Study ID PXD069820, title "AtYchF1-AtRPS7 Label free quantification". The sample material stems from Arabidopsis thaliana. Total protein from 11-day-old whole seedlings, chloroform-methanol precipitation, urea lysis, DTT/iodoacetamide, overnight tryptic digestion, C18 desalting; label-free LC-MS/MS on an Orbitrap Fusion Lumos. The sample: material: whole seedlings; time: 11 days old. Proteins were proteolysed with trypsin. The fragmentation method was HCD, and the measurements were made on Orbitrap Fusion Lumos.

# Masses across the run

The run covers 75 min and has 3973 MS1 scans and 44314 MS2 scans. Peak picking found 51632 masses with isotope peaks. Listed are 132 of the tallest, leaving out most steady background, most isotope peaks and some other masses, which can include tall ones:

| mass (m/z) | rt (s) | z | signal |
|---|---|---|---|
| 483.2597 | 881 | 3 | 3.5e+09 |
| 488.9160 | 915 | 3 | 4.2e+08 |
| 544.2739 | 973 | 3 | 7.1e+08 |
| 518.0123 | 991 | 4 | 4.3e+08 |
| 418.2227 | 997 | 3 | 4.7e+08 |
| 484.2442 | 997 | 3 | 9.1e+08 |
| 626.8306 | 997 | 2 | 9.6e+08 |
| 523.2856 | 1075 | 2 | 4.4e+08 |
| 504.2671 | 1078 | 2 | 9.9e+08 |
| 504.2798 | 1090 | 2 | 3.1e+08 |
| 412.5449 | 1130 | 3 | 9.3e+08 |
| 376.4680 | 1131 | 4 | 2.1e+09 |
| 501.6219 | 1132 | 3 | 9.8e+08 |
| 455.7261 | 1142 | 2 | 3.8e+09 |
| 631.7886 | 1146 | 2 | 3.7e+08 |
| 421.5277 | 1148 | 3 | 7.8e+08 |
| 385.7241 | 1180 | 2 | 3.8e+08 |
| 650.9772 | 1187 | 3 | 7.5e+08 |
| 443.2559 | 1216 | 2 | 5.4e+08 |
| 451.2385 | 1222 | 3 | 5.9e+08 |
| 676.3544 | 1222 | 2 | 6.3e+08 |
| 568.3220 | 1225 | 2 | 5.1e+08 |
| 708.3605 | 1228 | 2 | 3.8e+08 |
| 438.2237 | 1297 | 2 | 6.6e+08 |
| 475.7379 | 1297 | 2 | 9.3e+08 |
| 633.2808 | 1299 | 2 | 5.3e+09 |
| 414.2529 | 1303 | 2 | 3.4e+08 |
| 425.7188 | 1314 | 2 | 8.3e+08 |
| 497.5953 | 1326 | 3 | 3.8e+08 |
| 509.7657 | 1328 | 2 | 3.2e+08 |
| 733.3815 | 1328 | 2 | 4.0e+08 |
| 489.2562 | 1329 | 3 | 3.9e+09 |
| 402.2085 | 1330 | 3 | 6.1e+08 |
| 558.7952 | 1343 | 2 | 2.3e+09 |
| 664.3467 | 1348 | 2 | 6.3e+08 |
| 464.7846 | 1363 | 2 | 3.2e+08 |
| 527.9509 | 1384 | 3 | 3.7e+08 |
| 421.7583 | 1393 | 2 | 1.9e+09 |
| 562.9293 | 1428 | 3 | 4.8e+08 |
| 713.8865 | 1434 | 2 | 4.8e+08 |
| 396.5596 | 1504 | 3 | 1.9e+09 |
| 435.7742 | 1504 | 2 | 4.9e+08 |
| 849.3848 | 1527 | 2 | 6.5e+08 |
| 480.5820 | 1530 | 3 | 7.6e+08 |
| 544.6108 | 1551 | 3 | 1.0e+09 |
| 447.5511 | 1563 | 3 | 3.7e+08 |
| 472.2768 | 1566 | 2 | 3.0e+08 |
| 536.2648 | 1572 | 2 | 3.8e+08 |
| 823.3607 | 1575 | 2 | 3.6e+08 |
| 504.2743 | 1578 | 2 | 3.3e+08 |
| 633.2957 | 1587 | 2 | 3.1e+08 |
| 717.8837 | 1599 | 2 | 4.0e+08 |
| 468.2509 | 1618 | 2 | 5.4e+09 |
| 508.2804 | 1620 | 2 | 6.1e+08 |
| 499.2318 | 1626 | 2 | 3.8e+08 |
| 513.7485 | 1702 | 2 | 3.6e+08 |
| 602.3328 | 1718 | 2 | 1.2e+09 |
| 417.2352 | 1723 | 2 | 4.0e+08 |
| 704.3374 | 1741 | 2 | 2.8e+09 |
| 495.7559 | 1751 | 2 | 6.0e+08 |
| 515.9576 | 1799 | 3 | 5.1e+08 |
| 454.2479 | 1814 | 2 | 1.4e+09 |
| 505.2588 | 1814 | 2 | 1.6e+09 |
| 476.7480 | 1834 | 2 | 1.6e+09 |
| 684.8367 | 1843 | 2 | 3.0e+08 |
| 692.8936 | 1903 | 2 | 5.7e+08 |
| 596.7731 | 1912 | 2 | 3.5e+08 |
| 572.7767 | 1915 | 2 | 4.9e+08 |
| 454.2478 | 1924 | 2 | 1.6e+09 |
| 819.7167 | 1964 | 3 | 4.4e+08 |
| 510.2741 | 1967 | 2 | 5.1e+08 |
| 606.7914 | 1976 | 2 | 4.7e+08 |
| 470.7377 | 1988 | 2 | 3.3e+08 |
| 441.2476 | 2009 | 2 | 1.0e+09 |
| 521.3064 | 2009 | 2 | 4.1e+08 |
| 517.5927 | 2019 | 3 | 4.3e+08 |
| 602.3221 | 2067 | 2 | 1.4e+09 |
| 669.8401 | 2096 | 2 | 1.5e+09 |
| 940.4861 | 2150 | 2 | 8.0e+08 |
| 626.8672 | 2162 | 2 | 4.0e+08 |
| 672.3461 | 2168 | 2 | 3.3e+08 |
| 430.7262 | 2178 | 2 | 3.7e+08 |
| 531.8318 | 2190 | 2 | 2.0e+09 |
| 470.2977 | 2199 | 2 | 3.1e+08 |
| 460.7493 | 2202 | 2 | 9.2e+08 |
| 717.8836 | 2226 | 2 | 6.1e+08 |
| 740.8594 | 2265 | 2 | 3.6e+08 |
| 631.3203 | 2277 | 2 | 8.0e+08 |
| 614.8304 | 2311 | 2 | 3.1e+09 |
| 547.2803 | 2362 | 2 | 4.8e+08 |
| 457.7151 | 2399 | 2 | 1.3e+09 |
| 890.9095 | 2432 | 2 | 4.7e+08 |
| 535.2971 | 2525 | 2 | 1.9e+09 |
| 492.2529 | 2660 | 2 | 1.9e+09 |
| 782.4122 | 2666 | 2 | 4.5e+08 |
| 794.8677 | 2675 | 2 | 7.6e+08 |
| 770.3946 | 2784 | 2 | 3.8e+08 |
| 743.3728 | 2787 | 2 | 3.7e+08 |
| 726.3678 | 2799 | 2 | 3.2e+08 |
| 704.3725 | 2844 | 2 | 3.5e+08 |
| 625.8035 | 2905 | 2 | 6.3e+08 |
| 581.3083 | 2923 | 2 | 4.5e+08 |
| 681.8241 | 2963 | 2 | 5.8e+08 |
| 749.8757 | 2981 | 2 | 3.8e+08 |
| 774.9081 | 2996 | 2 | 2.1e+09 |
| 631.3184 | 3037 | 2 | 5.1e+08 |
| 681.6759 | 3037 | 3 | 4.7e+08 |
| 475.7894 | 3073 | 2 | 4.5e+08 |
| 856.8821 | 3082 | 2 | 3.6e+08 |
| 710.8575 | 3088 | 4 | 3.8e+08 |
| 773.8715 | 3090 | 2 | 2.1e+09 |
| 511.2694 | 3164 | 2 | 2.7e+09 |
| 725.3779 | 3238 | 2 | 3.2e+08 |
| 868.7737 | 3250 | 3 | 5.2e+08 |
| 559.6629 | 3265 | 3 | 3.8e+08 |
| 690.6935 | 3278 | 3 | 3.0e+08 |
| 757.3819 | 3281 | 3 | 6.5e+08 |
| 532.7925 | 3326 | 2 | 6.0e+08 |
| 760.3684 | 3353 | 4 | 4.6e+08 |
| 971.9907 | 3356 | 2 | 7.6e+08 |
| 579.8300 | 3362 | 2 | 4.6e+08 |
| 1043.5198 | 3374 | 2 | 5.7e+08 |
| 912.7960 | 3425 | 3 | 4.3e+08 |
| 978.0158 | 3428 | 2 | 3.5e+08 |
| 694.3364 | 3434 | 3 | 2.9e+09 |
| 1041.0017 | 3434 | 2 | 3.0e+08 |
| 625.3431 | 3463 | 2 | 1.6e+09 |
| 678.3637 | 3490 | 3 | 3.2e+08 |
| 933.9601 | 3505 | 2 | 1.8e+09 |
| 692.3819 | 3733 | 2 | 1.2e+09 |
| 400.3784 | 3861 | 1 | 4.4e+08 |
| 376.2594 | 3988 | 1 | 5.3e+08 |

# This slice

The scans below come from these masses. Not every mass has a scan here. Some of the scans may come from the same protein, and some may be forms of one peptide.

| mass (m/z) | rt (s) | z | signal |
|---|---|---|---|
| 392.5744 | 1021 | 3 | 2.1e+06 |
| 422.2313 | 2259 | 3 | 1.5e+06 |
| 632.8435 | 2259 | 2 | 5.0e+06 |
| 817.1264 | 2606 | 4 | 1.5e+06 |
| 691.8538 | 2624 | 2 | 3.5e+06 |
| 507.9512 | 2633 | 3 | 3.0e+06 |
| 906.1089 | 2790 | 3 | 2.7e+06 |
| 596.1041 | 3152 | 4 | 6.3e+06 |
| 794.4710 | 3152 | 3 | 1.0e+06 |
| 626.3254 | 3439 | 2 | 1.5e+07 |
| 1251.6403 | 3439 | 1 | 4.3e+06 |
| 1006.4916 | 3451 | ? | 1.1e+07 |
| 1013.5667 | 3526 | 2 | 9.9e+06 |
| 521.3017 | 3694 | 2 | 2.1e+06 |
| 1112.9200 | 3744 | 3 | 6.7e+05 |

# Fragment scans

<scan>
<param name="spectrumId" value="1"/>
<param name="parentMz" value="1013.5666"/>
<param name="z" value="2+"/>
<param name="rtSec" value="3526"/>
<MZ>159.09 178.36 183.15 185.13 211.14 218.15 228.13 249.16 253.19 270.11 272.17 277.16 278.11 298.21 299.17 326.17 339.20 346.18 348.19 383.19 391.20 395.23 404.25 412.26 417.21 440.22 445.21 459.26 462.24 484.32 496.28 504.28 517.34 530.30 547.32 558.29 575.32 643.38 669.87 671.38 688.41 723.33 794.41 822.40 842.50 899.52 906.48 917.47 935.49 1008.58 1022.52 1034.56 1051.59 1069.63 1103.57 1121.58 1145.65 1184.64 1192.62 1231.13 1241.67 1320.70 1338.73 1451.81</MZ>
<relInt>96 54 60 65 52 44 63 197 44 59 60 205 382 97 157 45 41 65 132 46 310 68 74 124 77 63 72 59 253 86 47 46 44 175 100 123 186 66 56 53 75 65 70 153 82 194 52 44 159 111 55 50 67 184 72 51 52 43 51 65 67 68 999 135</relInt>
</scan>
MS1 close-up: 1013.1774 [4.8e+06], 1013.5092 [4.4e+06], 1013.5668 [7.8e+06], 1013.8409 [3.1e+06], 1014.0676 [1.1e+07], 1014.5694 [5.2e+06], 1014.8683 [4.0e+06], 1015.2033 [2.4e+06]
Shortlist:
1. YNIALLPGDGIGPEVISVAK [0.99]
Source protein: 3-isopropylmalate dehydrogenase 1, chloroplastic (IMDH1, Q9FMT1)
Peak labels: 183.15 internal-LP-CO | 185.13 internal-IA | 211.14 internal-LP | 218.15 y2 | 228.13 internal-NI | 270.11 internal-PGD | 278.11 b2 | 298.21 internal-IAL | 299.17 internal-NIA | 326.17 internal-PEV | 383.19 internal-LPGD | 391.20 b3 | 404.25 y4 | 412.26 internal-NIAL | 440.22 internal-PGDGI | 445.21 b4-NH3 | 462.24 b4 | 517.34 y5 | 547.32 a5 | 558.29 b5-NH3 | 575.32 b5 | 669.87 y14 2+ | 671.38 b6-NH3 | 688.41 b6 | 842.50 y8 | 899.52 y9 | 1069.63 y11 | 1241.67 y13 | 1338.73 y14 | 1451.81 y15

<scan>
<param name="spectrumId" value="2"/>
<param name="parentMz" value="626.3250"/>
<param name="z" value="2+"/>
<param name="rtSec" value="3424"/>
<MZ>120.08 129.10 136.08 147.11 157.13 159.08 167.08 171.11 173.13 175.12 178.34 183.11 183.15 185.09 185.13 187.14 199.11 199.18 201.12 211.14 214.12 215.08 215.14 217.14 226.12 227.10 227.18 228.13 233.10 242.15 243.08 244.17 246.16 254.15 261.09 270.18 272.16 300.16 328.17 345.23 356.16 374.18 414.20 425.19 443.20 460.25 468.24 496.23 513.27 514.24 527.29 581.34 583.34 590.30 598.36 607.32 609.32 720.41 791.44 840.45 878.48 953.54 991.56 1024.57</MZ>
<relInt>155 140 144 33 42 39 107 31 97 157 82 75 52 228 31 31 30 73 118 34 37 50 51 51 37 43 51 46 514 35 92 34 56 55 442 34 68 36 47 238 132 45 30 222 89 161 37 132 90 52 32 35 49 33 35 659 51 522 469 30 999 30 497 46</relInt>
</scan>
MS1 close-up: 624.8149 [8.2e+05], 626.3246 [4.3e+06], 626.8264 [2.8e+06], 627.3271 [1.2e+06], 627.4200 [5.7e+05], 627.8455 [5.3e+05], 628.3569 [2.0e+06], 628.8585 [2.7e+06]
Shortlist:
1. EMLSAIFDVAR [0.99]
Source protein: Aspartate carbamoyltransferase, chloroplastic (PYRB, P49077)
Peak labels: 120.08 immonium F | 157.13 internal-AI-CO | 159.08 internal-SA | 171.11 internal-VA | 173.13 internal-LS-CO | 175.12 y1 | 183.11 internal-LS-H2O | 185.13 internal-AI | 201.12 internal-LS | 233.10 a2 | 243.08 b2-H2O | 246.16 y2 | 254.15 internal-LSA-H2O | 261.09 b2 | 272.16 internal-LSA | 345.23 y3 | 356.16 b3-H2O | 374.18 b3 | 443.20 b4-H2O | 460.25 y4 | 514.24 b5-H2O | 590.30 y5-NH3 | 607.32 y5 | 720.41 y6 | 791.44 y7 | 878.48 y8 | 991.56 y9

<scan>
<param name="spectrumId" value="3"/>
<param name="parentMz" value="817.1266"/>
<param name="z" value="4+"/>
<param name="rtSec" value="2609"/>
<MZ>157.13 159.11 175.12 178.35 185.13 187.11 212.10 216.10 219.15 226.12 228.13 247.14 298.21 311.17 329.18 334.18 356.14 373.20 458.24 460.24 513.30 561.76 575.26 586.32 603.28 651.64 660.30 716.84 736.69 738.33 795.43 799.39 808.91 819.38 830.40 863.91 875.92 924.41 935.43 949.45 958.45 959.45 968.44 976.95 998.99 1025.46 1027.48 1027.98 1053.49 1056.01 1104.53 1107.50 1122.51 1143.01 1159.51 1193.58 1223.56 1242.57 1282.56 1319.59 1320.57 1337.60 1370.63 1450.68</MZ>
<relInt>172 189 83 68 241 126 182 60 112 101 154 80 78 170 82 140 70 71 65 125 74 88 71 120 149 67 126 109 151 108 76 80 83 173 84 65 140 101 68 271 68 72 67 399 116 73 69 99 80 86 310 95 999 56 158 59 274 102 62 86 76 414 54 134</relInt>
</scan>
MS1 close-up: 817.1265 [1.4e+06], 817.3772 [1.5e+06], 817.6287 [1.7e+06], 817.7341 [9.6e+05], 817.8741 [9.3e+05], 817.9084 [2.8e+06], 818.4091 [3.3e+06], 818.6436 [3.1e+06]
Shortlist:
1. SVFVGNVDYAC(cam)TPEEVQQHFQTC(cam)GTVHR [0.90]
Source protein: Polyadenylate-binding protein 2 (PABN2, Q9FJN9)
Peak labels: 159.11 a2 | 175.12 y1 | 187.11 b2 | 334.18 b3 | 356.14 internal-PEE | 651.64 y16 3+ | 799.39 y13 2+ | 830.40 y7 | 863.91 y14 2+ | 958.45 y8 | 959.45 y8 isotope | 968.44 y16-NH3 2+ | 976.95 y16 2+ | 1027.48 y17 2+ | 1027.98 y17 2+ isotope | 1107.50 y18 2+ | 1143.01 y19 2+ | 1242.57 y10 | 1370.63 y11

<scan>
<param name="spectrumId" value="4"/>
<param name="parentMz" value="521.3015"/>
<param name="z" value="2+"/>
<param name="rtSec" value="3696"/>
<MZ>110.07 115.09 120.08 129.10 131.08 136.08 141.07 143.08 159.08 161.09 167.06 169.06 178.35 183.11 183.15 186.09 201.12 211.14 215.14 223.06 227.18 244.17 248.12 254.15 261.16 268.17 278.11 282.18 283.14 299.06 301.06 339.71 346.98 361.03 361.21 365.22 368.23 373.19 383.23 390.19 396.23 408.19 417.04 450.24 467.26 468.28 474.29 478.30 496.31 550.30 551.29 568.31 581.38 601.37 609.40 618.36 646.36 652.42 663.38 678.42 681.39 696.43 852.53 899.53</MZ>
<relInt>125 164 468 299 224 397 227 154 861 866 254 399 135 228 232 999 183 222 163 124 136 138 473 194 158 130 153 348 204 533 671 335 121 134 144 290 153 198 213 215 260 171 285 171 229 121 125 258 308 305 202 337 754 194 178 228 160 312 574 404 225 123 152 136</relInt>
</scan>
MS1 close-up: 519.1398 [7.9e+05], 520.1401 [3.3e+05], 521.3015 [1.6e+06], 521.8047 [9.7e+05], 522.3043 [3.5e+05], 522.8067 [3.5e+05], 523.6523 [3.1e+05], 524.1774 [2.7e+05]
Shortlist:
1. ANPLATILSAA [0.99]
Source protein: 3-isopropylmalate dehydrogenase 1, chloroplastic (IMDH1, Q9FMT1) (or a close relative)
Peak labels: 143.08 y2-H2O | 161.09 y2 | 169.06 b2-NH3 | 186.09 b2 | 248.12 y3 | 282.18 internal-PLA | 283.14 b3 | 361.21 y4 | 368.23 a4 | 383.23 internal-PLAT | 396.23 b4 | 450.24 b5-NH3 | 467.26 b5 | 474.29 y5 | 496.31 internal-PLATI | 550.30 b6-H2O | 568.31 b6 | 609.40 internal-PLATIL | 663.38 b7-H2O | 681.39 b7

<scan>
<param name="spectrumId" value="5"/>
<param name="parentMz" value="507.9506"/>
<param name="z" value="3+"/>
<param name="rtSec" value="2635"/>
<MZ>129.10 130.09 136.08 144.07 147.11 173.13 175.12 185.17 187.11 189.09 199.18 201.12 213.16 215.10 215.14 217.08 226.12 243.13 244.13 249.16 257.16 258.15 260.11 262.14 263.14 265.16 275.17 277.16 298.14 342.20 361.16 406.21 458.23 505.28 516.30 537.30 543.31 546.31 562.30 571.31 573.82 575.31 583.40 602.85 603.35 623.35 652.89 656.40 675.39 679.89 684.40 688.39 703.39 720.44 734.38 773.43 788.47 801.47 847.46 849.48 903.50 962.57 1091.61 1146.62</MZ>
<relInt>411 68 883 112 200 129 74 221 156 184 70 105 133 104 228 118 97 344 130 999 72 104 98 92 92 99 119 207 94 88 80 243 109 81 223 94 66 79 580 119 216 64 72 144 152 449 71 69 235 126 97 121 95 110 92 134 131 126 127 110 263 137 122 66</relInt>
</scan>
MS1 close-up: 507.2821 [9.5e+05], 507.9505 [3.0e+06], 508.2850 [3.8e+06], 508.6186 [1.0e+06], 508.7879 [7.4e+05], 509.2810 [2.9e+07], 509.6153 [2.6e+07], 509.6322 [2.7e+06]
Shortlist:
1. YIVDKDLLGVMQK [0.99]
Source protein: Aspartate carbamoyltransferase, chloroplastic (PYRB, P49077)
Peak labels: 129.10 y1-H2O | 130.09 y1-NH3 | 136.08 immonium Y | 147.11 y1 | 185.17 internal-IV-CO | 187.11 internal-VD-CO | 213.16 internal-IV | 215.10 internal-VD | 244.13 internal-DK | 249.16 a2 | 257.16 y2-H2O | 258.15 y2-NH3 | 260.11 internal-MQ | 275.17 y2 | 277.16 b2 | 342.20 internal-DLL | 406.21 y3 | 458.23 internal-VDKD | 505.28 y4 | 516.30 y9 2+ | 562.30 y5 | 573.82 y10 2+ | 623.35 y11 2+ | 675.39 y6 | 679.89 y12 2+ | 734.38 b6 | 788.47 y7 | 847.46 b7 | 903.50 y8 | 1146.62 y10
Probably co-isolated: DTVIELEFQGIKK/3 at m/z 507.29, with 217.08 b2 | 720.44 y6 | 849.48 y7 | 962.57 y8 | 1091.61 y9

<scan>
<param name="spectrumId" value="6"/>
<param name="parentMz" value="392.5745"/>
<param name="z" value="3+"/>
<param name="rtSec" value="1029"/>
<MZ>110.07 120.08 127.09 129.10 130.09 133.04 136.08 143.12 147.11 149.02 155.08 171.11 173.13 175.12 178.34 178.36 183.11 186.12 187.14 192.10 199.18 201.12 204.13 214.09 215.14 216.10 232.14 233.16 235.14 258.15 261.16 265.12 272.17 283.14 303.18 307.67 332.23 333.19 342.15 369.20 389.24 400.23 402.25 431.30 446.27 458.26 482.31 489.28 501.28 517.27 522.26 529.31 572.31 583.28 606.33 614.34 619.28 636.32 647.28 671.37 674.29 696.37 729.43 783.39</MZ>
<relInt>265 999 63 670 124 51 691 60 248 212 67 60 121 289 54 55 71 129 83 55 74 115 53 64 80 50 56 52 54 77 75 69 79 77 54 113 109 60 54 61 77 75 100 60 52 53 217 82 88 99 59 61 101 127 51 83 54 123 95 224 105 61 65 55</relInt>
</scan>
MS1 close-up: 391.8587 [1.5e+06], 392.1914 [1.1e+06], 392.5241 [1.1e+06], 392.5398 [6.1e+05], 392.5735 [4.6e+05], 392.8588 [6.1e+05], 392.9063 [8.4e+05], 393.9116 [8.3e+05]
Shortlist:
1. KAIIMHPLPR [0.90]
Source protein: Aspartate carbamoyltransferase, chloroplastic (PYRB, P49077)
Peak labels: 110.07 immonium H | 175.12 y1 | 183.11 b2-NH3 | 272.17 y2 | 482.31 y4

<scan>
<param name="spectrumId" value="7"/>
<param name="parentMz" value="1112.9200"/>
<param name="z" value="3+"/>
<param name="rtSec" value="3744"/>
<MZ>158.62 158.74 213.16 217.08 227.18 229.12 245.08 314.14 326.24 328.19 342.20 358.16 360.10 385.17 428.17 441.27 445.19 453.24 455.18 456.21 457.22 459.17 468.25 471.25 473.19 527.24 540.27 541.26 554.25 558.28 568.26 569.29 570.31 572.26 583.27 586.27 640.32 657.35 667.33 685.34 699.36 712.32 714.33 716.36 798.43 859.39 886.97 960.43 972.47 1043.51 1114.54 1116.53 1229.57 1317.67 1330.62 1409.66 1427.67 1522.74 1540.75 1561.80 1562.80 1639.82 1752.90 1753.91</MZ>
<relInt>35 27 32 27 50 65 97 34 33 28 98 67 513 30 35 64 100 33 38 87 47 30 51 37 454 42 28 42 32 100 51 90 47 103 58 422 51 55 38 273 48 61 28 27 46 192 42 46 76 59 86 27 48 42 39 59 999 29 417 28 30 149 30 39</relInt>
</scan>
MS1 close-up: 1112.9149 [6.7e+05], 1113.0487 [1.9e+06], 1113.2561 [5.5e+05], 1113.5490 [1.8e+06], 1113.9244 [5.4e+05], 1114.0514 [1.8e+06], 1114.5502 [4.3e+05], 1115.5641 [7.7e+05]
Shortlist:
1. ALFDELPTPHLVVEITPFPAGPLTENDYLK [0.60]
Source protein: 6,7-dimethyl-8-ribityllumazine synthase (At3g32930, Q9LHC4), if the peptide is right
Peak labels: 1317.67 y12 | 1561.80 b14 | 1562.80 b14 isotope
Probably co-isolated: DEDLLVLPTDAAIFEDSSFK/2 at m/z 1113.05, with 245.08 b2 | 360.10 b3 | 468.25 y4 | 473.19 b4 | 583.27 y5 | 586.27 b5 | 685.34 b6 | 712.32 y6 | 798.43 b7 | 859.39 y7 | 972.47 y8 | 1043.51 y9 | 1114.54 y10 | 1229.57 y11 | 1330.62 y12 | 1427.67 y13 | 1540.75 y14 | 1639.82 y15 | 1752.90 y16

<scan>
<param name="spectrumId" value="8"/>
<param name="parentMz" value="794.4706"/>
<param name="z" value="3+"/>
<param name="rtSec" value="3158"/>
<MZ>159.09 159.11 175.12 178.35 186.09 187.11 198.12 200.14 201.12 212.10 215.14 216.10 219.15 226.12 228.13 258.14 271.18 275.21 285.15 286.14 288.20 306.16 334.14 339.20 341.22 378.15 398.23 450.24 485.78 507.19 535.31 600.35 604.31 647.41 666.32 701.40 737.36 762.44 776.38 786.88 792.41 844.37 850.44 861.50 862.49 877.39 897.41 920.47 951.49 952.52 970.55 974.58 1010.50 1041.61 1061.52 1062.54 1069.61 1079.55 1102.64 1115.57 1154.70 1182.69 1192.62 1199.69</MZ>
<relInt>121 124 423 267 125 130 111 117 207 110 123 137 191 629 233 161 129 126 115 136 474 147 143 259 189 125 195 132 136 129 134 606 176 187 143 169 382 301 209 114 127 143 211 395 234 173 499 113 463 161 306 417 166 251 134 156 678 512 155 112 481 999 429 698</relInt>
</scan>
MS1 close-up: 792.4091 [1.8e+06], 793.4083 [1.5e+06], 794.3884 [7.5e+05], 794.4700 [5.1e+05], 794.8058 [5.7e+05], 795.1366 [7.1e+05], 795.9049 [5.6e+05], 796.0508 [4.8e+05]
Shortlist:
1. VFANLRPATVLPQLVDASTLKK [0.90]
Source protein: 3-isopropylmalate dehydrogenase 1, chloroplastic (IMDH1, Q9FMT1) (or a close relative)
Peak labels: 219.15 a2 | 275.21 y2 | 286.14 internal-VDA | 339.20 internal-LPQ | 341.22 internal-QLV | 485.78 b9 2+ | 535.31 b10 2+ | 600.35 y11 2+ | 647.41 y6 | 701.40 b6 | 762.44 y7 | 861.50 y8 | 970.55 b9 | 974.58 y9 | 1041.61 a10 | 1069.61 b10 | 1102.64 y10 | 1154.70 a11 | 1182.69 b11 | 1199.69 y11
Probably co-isolated: LGVQLQTIATDFQR/2 at m/z 795.44, with 175.12 y1 | 450.24 y3 | 737.36 y6 | 850.44 y7 | 951.49 y8 | 1079.55 y9 | 1192.62 y10

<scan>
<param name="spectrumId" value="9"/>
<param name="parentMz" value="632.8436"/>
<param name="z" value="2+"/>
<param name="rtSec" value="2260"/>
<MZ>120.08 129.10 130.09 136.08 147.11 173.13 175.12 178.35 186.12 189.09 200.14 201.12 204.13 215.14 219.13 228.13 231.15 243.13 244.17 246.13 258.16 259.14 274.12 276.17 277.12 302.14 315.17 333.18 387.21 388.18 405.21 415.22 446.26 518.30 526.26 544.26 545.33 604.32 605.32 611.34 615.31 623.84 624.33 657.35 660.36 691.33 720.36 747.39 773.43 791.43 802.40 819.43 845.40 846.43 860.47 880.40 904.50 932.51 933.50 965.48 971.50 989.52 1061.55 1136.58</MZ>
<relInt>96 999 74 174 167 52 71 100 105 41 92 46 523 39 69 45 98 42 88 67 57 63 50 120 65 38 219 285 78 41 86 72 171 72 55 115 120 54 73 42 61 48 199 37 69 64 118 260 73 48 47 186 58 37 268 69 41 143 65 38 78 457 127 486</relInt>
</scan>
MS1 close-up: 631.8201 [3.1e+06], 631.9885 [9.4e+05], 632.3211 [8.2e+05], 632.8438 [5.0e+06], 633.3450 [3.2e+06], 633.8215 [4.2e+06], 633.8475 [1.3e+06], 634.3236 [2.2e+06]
Shortlist:
1. KFELSDVIEGK [0.99]
Source protein: Aspartate carbamoyltransferase, chloroplastic (PYRB, P49077)
Peak labels: 120.08 immonium F | 129.10 y1-H2O | 130.09 y1-NH3 | 147.11 y1 | 173.13 internal-LS-CO | 186.12 y2-H2O | 201.12 internal-LS | 204.13 y2 | 215.14 internal-EL-CO | 243.13 internal-EL | 258.16 b2-H2O | 259.14 b2-NH3 | 276.17 b2 | 277.12 internal-FE | 302.14 internal-SDV | 315.17 y3-H2O | 333.18 y3 | 387.21 b3-H2O | 388.18 b3-NH3 | 405.21 b3 | 415.22 internal-LSDV | 446.26 y4 | 518.30 b4 | 545.33 y5 | 623.84 p-H2O 2+ | 624.33 p-NH3 2+ | 660.36 y6 | 720.36 b6 | 747.39 y7 | 791.43 a7 | 802.40 b7-NH3 | 819.43 b7 | 860.47 y8 | 932.51 b8 | 971.50 y9-H2O | 989.52 y9 | 1061.55 b9 | 1136.58 y10

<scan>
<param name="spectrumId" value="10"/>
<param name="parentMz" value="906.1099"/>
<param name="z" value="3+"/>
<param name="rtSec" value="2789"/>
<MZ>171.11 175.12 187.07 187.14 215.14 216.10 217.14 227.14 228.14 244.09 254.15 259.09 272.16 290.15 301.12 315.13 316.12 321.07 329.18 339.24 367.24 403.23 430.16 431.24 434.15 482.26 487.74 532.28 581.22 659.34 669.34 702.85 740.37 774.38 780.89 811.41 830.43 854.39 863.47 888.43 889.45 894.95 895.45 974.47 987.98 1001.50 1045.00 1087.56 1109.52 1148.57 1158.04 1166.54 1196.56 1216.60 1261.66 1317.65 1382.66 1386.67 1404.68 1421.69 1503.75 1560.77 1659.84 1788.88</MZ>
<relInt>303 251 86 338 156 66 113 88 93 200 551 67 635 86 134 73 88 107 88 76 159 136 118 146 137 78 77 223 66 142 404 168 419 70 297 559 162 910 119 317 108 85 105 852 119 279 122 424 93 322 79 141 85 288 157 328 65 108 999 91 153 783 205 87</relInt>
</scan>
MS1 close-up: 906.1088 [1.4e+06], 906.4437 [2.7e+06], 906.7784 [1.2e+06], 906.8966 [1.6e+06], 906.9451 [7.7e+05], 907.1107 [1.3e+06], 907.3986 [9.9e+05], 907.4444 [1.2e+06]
Shortlist:
1. GITINENGEEVGVSTEIYAAHEIDR [0.99]
Source protein: 3-isopropylmalate dehydrogenase 1, chloroplastic (IMDH1, Q9FMT1)
Peak labels: 171.11 b2 | 175.12 y1 | 187.07 internal-GE | 187.14 internal-IT-CO | 215.14 internal-IT | 216.10 internal-NE-CO | 228.14 internal-IN | 244.09 internal-NE | 254.15 b3-H2O | 272.16 b3 | 290.15 y2 | 301.12 internal-ENG | 316.12 internal-GEE | 329.18 internal-TIN | 367.24 b4-H2O | 403.23 y3 | 430.16 internal-ENGE | 482.26 b5-NH3 | 487.74 y8 2+ | 532.28 y4 | 669.34 y5 | 702.85 y12 2+ | 740.37 y6 | 780.89 y14 2+ | 811.41 y7 | 830.43 y15 2+ | 894.95 y16 2+ | 895.45 y16 2+ isotope | 974.47 y8 | 987.98 y18 2+ | 1045.00 y19 2+ | 1087.56 y9 | 1109.52 y20 2+ | 1158.04 y21-NH3 2+ | 1166.54 y21 2+ | 1196.56 b12-NH3 | 1216.60 y10 | 1317.65 y11 | 1382.66 b14-NH3 | 1386.67 y12-H2O | 1404.68 y12 | 1503.75 y13 | 1560.77 y14 | 1659.84 y15 | 1788.88 y16

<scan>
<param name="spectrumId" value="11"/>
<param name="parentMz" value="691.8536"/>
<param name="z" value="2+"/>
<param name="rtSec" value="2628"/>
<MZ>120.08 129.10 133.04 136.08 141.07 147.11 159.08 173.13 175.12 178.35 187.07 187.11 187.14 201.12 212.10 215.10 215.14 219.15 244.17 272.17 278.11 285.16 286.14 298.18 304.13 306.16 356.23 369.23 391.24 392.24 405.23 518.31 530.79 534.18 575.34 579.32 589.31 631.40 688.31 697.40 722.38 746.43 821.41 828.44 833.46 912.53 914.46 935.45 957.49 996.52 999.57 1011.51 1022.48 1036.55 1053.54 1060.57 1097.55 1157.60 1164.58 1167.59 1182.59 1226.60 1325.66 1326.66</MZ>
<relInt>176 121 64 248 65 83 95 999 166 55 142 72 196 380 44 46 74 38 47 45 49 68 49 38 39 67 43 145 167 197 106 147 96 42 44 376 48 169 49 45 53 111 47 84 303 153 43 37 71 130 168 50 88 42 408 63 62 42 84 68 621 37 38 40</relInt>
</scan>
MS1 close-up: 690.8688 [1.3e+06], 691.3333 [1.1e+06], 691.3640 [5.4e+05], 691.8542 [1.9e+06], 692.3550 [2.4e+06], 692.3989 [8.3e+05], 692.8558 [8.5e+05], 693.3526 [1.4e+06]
Shortlist:
1. TVEGYSDIIVMR [0.99]
Source protein: Aspartate carbamoyltransferase, chloroplastic (PYRB, P49077)
Peak labels: 136.08 immonium Y | 159.08 internal-EG-CO | 173.13 a2 | 175.12 y1 | 187.07 internal-EG | 201.12 b2 | 286.14 internal-VEG | 306.16 y2 | 405.23 y3 | 518.31 y4 | 631.40 y5 | 746.43 y6 | 833.46 y7 | 996.52 y8 | 1053.54 y9 | 1164.58 y10-H2O | 1182.59 y10
Probably co-isolated: GGYFEMTNLPPR/2 at m/z 691.33, with 272.17 y2 | 278.11 b3 | 369.23 y3 | 697.40 y6 | 828.44 y7 | 957.49 y8

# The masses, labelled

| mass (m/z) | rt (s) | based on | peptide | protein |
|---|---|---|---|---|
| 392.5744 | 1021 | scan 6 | KAIIMHPLPR | PYRB |
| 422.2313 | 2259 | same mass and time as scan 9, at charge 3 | KFELSDVIEGK | PYRB |
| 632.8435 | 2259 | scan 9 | KFELSDVIEGK | PYRB |
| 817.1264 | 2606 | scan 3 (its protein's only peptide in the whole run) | SVFVGNVDYAC(cam)TPEEVQQHFQTC(cam)GTVHR | PABN2 (rests on one peptide) |
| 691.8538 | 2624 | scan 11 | TVEGYSDIIVMR | PYRB |
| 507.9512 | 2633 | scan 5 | YIVDKDLLGVMQK | PYRB |
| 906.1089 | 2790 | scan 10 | GITINENGEEVGVSTEIYAAHEIDR | IMDH1 |
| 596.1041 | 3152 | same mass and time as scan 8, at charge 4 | VFANLRPATVLPQLVDASTLKK | IMDH1 (or a close relative) |
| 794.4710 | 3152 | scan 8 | VFANLRPATVLPQLVDASTLKK | IMDH1 (or a close relative) |
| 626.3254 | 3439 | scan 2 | EMLSAIFDVAR | PYRB |
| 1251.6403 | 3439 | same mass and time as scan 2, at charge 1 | EMLSAIFDVAR | PYRB |
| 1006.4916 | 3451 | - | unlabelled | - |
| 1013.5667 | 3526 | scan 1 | YNIALLPGDGIGPEVISVAK | IMDH1 |
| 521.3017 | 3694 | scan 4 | ANPLATILSAA | IMDH1 (or a close relative) |
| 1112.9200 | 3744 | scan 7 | ALFDELPTPHLVVEITPFPAGPLTENDYLK (uncertain) | 6,7-dimethyl-8-ribityllumazine synthase (Q9LHC4), if the peptide is right |

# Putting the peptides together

- Scans 1, 4, 8 and 10: 4 peptides of 3-isopropylmalate dehydrogenase 1, chloroplastic (IMDH1, Q9FMT1). These scans cover residues 47-66, 145-166, 191-215 and 337-347 of its 409 residues. 2 of the peptides could also come from a close relative.
- Scans 2, 5, 6, 9 and 11: 5 peptides of Aspartate carbamoyltransferase, chloroplastic (PYRB, P49077). These scans cover residues 81-91, 96-106, 176-187 and 330-352 of its 390 residues.